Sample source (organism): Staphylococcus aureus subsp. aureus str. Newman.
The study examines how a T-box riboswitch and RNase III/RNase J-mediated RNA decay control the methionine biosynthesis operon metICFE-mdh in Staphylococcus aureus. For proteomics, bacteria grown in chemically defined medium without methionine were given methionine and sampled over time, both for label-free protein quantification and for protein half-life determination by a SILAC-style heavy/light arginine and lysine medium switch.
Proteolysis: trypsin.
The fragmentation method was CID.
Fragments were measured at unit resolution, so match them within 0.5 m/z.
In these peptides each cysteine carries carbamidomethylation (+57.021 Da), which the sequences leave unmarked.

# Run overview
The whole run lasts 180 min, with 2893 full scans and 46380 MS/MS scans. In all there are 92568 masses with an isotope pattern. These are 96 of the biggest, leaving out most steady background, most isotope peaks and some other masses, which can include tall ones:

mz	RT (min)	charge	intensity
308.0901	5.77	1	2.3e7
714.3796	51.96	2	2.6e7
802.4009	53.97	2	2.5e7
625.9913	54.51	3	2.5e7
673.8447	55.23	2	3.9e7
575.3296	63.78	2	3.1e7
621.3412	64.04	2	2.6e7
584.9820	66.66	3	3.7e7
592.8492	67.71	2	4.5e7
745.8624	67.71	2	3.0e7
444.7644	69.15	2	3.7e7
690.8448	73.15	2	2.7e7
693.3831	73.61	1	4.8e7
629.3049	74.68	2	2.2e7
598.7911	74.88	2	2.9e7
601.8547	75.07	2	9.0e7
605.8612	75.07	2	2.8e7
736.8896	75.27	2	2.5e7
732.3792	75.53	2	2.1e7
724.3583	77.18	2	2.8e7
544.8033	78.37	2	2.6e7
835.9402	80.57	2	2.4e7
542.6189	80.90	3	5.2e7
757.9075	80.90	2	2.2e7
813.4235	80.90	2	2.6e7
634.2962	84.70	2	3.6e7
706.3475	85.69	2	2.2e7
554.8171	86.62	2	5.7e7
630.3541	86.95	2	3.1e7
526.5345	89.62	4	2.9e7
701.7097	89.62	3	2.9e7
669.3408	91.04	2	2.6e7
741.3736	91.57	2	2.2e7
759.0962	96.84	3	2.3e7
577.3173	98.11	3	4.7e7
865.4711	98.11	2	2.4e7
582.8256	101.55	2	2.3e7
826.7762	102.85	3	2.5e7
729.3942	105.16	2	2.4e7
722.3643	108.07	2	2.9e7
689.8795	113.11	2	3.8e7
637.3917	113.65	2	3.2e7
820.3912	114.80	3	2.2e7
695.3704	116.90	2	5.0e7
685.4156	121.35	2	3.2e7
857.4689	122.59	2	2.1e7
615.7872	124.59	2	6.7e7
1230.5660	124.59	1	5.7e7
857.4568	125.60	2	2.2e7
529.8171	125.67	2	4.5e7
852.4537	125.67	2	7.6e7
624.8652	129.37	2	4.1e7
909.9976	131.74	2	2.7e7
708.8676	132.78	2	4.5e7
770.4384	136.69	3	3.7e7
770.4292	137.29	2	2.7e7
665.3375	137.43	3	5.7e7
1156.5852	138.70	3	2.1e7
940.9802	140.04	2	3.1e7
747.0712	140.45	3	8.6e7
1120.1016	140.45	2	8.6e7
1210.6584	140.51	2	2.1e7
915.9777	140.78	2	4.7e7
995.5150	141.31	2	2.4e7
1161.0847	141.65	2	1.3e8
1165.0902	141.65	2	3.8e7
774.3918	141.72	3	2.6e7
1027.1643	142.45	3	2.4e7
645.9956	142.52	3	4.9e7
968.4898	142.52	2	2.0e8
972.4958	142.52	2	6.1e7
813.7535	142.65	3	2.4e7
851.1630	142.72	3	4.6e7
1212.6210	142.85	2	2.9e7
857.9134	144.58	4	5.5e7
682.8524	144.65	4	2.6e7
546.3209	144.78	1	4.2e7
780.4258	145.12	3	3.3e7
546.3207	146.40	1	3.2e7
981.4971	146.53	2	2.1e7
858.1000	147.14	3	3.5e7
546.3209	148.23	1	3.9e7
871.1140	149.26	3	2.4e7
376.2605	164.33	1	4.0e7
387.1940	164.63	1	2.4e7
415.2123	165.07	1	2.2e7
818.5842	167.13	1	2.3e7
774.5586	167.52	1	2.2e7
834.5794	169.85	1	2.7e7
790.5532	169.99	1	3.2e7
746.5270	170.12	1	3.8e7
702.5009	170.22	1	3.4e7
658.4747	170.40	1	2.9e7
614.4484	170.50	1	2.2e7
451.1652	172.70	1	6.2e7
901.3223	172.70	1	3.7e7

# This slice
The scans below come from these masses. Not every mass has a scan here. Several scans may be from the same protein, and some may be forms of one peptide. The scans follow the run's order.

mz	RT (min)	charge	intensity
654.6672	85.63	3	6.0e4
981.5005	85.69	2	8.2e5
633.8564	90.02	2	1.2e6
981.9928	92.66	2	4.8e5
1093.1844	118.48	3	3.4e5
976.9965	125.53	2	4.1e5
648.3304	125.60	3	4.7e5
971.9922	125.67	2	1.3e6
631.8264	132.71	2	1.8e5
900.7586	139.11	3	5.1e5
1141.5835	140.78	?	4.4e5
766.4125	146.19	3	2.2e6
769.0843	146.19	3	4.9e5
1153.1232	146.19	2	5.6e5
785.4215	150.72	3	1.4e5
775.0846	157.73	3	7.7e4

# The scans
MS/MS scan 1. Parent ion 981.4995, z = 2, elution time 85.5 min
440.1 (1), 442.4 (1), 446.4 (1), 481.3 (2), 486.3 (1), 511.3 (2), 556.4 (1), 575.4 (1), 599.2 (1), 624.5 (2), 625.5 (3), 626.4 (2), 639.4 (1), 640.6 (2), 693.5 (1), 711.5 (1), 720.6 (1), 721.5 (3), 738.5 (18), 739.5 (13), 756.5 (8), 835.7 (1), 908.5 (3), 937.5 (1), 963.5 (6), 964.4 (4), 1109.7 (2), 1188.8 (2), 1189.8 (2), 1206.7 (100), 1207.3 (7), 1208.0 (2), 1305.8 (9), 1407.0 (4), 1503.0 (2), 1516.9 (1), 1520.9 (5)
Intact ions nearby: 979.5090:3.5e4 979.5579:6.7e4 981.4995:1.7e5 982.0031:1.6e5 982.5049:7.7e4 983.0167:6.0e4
Interpretation: AGEAINTVPSNGYLEGTIR
Reliability: 99%
Close rivals: none in contention
Protein: Hippurate hydrolase (hipO, A0A0H3K820)
Peaks accounted for: 446.4 y4+; 575.4 y5+; 908.5 y8+; 1206.7 y11+; 1305.8 y12+; 1407.0 y13+; 1520.9 y14+; 556.4 b6+; 756.5 b8+; 738.5 b8-H2O+

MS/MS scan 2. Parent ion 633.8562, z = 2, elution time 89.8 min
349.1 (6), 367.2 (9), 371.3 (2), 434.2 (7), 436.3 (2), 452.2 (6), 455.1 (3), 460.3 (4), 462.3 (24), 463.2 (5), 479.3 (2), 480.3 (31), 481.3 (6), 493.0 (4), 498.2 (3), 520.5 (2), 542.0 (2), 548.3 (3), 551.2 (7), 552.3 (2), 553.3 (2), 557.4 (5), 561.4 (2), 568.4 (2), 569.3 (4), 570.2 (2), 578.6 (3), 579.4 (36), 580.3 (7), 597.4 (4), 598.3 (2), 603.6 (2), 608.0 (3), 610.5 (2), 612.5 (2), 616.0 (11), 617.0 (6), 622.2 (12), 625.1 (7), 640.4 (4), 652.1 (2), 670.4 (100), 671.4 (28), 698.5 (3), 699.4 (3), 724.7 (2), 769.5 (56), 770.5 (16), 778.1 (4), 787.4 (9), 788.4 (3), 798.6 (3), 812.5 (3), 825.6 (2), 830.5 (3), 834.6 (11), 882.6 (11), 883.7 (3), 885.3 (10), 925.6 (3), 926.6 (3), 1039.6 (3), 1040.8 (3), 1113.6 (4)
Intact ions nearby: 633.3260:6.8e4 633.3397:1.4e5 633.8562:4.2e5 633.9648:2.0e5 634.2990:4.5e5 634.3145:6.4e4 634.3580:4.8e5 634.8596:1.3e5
Interpretation: unidentified

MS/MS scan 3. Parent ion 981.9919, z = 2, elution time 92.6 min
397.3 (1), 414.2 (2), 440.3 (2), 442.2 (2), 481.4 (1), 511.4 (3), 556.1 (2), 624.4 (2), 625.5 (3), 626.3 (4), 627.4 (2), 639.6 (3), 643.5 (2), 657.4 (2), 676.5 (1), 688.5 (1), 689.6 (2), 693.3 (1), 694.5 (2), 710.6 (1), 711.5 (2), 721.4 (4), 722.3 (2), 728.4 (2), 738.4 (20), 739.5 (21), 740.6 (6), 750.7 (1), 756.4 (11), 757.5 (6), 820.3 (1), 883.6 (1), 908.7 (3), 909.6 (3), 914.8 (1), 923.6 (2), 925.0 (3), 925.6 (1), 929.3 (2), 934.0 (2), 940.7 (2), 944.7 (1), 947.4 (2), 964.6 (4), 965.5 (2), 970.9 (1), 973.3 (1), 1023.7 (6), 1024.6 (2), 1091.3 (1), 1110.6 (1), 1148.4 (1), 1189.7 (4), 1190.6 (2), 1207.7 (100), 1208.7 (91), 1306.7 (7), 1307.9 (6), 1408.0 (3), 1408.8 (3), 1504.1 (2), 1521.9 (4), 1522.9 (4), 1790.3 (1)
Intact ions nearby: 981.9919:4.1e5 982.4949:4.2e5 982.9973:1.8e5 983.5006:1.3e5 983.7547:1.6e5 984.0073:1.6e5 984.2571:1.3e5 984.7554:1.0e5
Interpretation: AGEAINTVPSN[Deamidated]GYLEGTIR
Reliability: 70%
Close rivals: none in contention
Protein: Hippurate hydrolase (hipO, A0A0H3K820), if the peptide is right
Peaks accounted for: 908.7 y8+; 1023.7 y9+; 1207.7 y11+; 1306.7 y12+; 1408.0 y13+; 1521.9 y14+; 442.2 b5+; 756.4 b8+; 1189.7 y11-H2O+; 1504.1 y14-H2O+; 639.6 b7-H2O+; 738.4 b8-H2O+; 739.5 b8-NH3+; 728.4 a8+; 740.6 b8-NH3+ isotope; 757.5 b8+ isotope; 1024.6 y9+ isotope; 1190.6 y11-H2O+ isotope; 1208.7 y11+ isotope; 1307.9 y12+ isotope; 1522.9 y14+ isotope

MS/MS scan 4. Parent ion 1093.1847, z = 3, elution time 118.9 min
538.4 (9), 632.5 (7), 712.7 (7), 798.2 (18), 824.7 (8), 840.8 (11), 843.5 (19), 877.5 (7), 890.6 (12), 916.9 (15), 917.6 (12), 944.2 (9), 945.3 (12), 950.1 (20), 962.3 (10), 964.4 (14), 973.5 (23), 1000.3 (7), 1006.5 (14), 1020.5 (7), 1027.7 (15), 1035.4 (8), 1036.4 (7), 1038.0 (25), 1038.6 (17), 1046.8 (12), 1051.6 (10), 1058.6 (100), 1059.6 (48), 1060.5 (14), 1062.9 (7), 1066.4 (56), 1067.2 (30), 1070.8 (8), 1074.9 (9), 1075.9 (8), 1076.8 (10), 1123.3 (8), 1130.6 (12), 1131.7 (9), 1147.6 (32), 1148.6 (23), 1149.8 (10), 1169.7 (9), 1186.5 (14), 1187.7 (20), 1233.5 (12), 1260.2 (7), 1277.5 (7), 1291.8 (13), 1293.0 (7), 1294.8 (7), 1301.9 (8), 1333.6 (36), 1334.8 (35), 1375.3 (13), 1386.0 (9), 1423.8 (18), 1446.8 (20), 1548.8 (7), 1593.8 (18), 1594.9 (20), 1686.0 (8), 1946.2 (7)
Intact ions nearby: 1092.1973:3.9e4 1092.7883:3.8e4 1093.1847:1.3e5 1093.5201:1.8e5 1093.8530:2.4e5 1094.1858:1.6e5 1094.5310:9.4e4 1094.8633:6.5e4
Interpretation: CKDMQDAGQLPQNVVFIFQPAEETGGGANR
Reliability: 90%
Close rivals: none in contention
Protein: Hippurate hydrolase (hipO, A0A0H3K820)
Peaks accounted for: 632.5 y7+; 890.6 y9+; 1058.6 y11+; 1186.5 y12+; 1333.6 y13+; 1446.8 y14+; 1593.8 y15+; 1066.4 y20++; 1147.6 b10+; 916.9 b16++; 1046.8 b18++; 1130.6 b10-NH3+; 1006.5 a9+; 1059.6 y11+ isotope; 1131.7 b10-NH3+ isotope; 1148.6 b10+ isotope; 1334.8 y13+ isotope; 1594.9 y15+ isotope

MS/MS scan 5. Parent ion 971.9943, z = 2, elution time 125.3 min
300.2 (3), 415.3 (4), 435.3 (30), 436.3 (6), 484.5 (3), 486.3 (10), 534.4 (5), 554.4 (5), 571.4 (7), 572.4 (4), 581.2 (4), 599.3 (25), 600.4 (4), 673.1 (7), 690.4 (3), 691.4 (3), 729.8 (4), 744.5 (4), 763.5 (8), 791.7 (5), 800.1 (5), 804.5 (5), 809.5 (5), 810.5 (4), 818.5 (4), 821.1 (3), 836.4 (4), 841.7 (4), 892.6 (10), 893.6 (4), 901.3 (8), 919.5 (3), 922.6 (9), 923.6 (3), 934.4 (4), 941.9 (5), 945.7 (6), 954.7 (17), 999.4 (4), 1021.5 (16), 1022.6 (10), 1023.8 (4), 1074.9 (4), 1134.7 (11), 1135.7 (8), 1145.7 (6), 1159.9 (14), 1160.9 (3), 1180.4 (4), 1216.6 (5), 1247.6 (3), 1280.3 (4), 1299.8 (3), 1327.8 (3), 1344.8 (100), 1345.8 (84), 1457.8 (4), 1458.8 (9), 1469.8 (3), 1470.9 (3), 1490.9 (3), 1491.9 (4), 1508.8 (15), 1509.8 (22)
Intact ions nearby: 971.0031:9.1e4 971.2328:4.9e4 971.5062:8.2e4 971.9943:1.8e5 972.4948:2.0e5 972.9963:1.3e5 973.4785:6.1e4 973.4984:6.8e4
Interpretation: ADIDALPILEENDVPYR
Reliability: 99%
Close rivals: none in contention
Protein: Hippurate hydrolase (hipO, A0A0H3K820)
Peaks accounted for: 435.3 y3+; 534.4 y4+; 763.5 y6+; 892.6 y7+; 1021.5 y8+; 1134.7 y9+; 1247.6 y10+; 1344.8 y11+; 673.1 y11++; 1457.8 y12+; 300.2 b3+; 415.3 b4+; 486.3 b5+; 599.3 b6+; 809.5 b8+; 922.6 b9+; 1508.8 b14+; 1327.8 y11-NH3+; 1490.9 b14-H2O+; 1491.9 b14-NH3+; 571.4 a6+; 436.3 y3+ isotope; 600.4 b6+ isotope; 893.6 y7+ isotope; 923.6 b9+ isotope; 1022.6 y8+ isotope; 1135.7 y9+ isotope; 1345.8 y11+ isotope

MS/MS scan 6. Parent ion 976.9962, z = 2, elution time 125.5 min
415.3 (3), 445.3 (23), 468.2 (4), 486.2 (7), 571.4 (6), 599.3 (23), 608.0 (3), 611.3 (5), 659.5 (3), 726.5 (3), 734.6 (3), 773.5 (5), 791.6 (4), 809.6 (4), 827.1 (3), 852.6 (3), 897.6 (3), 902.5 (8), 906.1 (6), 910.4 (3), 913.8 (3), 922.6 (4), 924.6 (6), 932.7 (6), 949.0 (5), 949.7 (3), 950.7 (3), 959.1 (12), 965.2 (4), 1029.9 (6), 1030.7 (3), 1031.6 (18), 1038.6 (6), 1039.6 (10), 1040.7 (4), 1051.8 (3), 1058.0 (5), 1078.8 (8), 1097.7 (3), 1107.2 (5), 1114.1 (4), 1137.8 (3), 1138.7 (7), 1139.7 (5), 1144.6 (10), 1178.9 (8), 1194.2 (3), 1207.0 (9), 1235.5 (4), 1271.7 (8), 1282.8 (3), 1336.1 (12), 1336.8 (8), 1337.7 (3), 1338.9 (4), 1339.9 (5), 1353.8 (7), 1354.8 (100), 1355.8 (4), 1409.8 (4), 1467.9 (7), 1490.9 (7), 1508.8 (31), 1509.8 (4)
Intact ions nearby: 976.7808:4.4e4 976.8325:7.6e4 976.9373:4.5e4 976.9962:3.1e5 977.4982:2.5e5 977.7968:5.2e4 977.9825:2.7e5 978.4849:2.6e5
Relative to scan 5, the neutral mass is about 10.00 Da heavier. The peaks in common include that scan's b4+, b5+, b6+, b8+, b9+ and b14+. Shifted by that mass: that scan's y3+ to 445.3, y6+ to 773.5, y7+ to 902.5, y8+ to 1031.6, y9+ to 1144.6.
Interpretation: ADIDALPILEENDVPYR[Label:13C(6)15N(4)]
Reliability: 99%
Close rivals: none in contention
Protein: Hippurate hydrolase (hipO, A0A0H3K820)
Peaks accounted for: 445.3 y3+; 659.5 y5+; 773.5 y6+; 902.5 y7+; 1031.6 y8+; 1144.6 y9+; 1354.8 y11+; 1467.9 y12+; 734.6 y12++; 415.3 b4+; 486.2 b5+; 599.3 b6+; 809.6 b8+; 922.6 b9+; 1409.8 b13+; 1508.8 b14+; 1336.8 y11-H2O+; 468.2 b5-H2O+; 791.6 b8-H2O+; 1490.9 b14-H2O+; 571.4 a6+; 1355.8 y11+ isotope; 1509.8 b14+ isotope

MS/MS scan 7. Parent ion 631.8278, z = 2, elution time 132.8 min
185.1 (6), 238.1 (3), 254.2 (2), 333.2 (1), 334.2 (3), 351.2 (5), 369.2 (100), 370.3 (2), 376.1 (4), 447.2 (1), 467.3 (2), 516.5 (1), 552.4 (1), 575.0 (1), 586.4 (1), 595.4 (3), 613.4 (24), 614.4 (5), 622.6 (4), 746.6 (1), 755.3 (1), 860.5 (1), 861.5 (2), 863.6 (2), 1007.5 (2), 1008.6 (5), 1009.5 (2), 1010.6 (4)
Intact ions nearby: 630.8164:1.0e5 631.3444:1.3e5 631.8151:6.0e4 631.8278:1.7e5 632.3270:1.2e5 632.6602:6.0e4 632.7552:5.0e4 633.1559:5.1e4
Interpretation: [Delta:H(2)C(2)]-LLFNVDCEVK
Reliability: 40%
Close rivals: none in contention
Protein: Hippurate hydrolase (hipO, A0A0H3K820), if the peptide is right
Peaks accounted for: 1010.6 y8+; 613.4 b5+; 595.4 b5-H2O+; 614.4 b5+ isotope

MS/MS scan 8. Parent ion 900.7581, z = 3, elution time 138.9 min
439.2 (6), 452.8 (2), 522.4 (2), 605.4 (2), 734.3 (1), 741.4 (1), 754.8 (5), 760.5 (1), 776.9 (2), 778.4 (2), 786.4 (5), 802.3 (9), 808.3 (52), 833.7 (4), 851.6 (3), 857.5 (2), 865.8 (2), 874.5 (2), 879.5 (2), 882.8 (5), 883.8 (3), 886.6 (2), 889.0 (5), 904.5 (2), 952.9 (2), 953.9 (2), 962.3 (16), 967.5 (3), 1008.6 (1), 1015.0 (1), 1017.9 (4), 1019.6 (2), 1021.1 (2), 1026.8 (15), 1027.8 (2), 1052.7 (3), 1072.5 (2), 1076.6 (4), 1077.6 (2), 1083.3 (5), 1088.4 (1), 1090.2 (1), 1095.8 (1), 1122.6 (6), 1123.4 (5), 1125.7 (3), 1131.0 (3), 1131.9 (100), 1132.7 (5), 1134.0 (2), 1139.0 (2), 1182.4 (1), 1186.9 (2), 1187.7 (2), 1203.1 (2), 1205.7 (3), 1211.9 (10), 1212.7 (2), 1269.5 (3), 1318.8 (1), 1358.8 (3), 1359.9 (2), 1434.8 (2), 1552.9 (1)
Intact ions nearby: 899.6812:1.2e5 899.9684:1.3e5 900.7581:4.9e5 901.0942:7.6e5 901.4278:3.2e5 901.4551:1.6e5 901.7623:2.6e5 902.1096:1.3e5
Interpretation: YDCPLETGVIAYLEGN[Deamidated]GSHTIAYR
Reliability: 98%
Close rivals: none in contention
Protein: Hippurate hydrolase (hipO, A0A0H3K820)
Peaks accounted for: 1019.6 y9+; 1076.6 y10+; 1205.7 y11+; 776.9 y14++; 833.7 y15++; 1026.8 y19++; 1083.3 y20++; 1131.9 y21++; 1211.9 y22++; 808.3 y22+++; 1269.5 y23++; 439.2 b3+; 886.6 y8-H2O+; 1122.6 y21-H2O++; 802.3 y22-H2O+++; 962.3 y18++ or b18-H2O++; 1077.6 y10+ isotope

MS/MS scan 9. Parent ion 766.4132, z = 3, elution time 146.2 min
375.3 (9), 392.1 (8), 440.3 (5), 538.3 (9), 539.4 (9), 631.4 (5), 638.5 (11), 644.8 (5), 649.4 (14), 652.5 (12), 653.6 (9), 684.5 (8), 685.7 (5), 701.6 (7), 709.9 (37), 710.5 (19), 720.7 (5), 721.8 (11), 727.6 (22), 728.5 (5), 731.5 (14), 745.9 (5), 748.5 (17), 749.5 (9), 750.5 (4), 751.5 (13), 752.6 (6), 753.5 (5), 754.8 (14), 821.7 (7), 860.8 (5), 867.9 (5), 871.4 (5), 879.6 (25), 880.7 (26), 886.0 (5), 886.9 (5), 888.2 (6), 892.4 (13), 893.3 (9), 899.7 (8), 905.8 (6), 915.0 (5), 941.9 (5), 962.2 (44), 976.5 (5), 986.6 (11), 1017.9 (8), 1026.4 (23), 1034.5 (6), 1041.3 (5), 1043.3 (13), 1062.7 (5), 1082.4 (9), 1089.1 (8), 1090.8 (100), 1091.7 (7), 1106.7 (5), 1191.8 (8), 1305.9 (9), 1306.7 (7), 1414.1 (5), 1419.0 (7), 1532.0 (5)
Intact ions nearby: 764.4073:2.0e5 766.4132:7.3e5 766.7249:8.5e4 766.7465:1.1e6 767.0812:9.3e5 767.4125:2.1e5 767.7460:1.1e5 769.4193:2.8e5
Interpretation: VLINVVNFYENLLNNYKEV
Reliability: 99%
Close rivals: none in contention
Protein: Hippurate hydrolase (hipO, A0A0H3K820)
Peaks accounted for: 375.3 y3+; 538.3 y4+; 652.5 y5+; 879.6 y7+; 1106.7 y9+; 986.6 y16++; 1043.3 y17++; 440.3 b4+; 638.5 b6+; 899.7 b8+; 1062.7 b9+; 1191.8 b10+; 1305.9 b11+; 1419.0 b12+; 709.9 b12++; 1532.0 b13+; 880.7 b15++; 962.2 b16++; 1026.4 b17++; 1090.8 b18++; 1306.7 b11+ isotope

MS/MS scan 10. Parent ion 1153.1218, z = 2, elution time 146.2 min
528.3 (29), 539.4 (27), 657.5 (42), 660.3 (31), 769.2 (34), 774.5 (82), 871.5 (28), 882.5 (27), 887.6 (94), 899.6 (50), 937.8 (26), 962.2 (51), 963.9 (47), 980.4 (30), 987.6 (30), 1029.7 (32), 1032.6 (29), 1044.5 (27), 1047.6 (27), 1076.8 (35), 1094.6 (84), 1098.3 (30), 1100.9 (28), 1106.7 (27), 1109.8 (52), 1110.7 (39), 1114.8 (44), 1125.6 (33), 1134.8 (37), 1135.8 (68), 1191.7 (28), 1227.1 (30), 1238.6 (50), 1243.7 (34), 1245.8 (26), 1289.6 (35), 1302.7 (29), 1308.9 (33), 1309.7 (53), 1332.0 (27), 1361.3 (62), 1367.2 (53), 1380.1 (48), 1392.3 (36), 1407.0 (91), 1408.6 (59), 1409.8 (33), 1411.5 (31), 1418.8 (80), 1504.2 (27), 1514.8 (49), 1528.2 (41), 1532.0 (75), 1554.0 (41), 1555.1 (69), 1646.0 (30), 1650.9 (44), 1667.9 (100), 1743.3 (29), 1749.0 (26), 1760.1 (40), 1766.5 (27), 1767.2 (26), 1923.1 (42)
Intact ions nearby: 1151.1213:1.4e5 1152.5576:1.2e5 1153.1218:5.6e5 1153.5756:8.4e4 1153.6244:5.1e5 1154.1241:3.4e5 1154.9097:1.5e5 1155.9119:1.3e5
Compared with scan 9, the neutral mass is about 8.01 Da heavier. Recurring here: that scan's b8+, b10+, b12+ and b13+. Shifted by that mass: that scan's y5+ to 660.3, y7+ to 887.6, y9+ to 1114.8.
Interpretation: VLINVVNFYENLLNNYK[Label:13C(6)15N(2)]EV
Reliability: 99%
Close rivals: none in contention
Protein: Hippurate hydrolase (hipO, A0A0H3K820)
Peaks accounted for: 660.3 y5+; 774.5 y6+; 887.6 y7+; 1114.8 y9+; 1243.7 y10+; 1407.0 y11+; 1554.0 y12+; 1667.9 y13+; 1767.2 y14+; 539.4 b5+; 899.6 b8+; 1191.7 b10+; 1418.8 b12+; 1532.0 b13+; 1646.0 b14+; 1760.1 b15+; 1923.1 b16+; 528.3 y4-H2O+; 1749.0 y14-H2O+; 882.5 b8-NH3+; 1044.5 b9-H2O+; 871.5 a8+

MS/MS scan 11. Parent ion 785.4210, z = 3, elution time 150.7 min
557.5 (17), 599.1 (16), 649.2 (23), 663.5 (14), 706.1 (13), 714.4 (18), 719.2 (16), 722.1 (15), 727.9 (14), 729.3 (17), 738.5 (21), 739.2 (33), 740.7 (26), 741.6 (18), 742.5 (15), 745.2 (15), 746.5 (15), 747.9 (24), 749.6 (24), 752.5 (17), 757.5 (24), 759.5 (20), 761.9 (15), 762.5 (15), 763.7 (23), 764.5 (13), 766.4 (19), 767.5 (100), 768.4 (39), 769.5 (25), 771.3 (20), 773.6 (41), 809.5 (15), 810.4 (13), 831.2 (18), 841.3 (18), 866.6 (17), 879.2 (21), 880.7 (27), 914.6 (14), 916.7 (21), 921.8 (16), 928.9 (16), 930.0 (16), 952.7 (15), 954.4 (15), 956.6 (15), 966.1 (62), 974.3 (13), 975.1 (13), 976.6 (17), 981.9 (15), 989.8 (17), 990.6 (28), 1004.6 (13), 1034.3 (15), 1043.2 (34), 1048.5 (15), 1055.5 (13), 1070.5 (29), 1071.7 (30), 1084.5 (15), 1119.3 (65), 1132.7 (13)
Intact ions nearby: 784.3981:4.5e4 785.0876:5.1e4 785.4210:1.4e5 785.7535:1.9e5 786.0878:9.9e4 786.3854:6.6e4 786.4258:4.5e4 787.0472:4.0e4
Interpretation: unidentified

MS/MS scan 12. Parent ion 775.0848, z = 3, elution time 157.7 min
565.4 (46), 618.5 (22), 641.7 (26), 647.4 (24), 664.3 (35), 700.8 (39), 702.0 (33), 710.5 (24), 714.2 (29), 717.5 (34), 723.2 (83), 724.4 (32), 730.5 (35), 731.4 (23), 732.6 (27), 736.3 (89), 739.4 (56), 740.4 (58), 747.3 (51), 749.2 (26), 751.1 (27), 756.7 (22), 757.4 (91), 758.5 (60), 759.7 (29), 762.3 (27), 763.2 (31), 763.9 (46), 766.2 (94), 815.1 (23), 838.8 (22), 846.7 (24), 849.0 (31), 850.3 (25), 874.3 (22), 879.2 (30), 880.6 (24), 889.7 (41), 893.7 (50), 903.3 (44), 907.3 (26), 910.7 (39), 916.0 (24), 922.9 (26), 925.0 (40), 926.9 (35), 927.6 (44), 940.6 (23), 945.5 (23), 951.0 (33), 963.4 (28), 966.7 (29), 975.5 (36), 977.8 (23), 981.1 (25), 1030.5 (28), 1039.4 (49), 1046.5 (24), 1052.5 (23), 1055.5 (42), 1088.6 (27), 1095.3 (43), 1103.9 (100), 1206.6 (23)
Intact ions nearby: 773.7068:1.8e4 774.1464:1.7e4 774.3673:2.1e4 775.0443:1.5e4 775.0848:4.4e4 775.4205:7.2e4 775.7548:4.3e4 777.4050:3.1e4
Interpretation: [Delta:H(2)C(2)]-VLINVVNFYENLLNNYKEV
Reliability: 40%
Close rivals: none in contention
Protein: Hippurate hydrolase (hipO, A0A0H3K820), if the peptide is right
Peaks accounted for: 766.2 y6+; 879.2 y7+; 618.5 y10++; 565.4 b5+; 664.3 b6+; 1088.6 b9+; 723.2 b12++; 893.7 b15++; 1039.4 b17++; 1103.9 b18++; 749.2 y6-NH3+

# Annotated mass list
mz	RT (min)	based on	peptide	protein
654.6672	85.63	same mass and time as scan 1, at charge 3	AGEAINTVPSNGYLEGTIR	hipO
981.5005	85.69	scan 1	AGEAINTVPSNGYLEGTIR	hipO
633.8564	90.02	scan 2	unassigned	-
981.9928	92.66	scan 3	AGEAINTVPSN[Deamidated]GYLEGTIR (uncertain)	hipO, if the peptide is right
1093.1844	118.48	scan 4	CKDMQDAGQLPQNVVFIFQPAEETGGGANR	hipO
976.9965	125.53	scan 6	ADIDALPILEENDVPYR[Label:13C(6)15N(4)]	hipO
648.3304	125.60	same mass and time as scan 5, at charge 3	ADIDALPILEENDVPYR	hipO
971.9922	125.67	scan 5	ADIDALPILEENDVPYR	hipO
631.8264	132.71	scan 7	[Delta:H(2)C(2)]-LLFNVDCEVK (only a guess)	hipO, if the peptide is right
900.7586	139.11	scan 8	YDCPLETGVIAYLEGN[Deamidated]GSHTIAYR	hipO
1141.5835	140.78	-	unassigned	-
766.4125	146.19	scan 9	VLINVVNFYENLLNNYKEV	hipO
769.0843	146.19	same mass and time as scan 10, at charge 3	VLINVVNFYENLLNNYK[Label:13C(6)15N(2)]EV	hipO
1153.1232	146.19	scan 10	VLINVVNFYENLLNNYK[Label:13C(6)15N(2)]EV	hipO
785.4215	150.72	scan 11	unassigned	-
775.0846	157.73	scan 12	[Delta:H(2)C(2)]-VLINVVNFYENLLNNYKEV (only a guess)	hipO, if the peptide is right

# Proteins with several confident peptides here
- Scans 1, 4, 5, 6, 8, 9 and 10: 5 peptides of Hippurate hydrolase (hipO, A0A0H3K820). These scans cover residues 42-82, 108-137, 234-252 and 365-383 of its 383 residues. Scans 3, 7 and 12 may belong here too.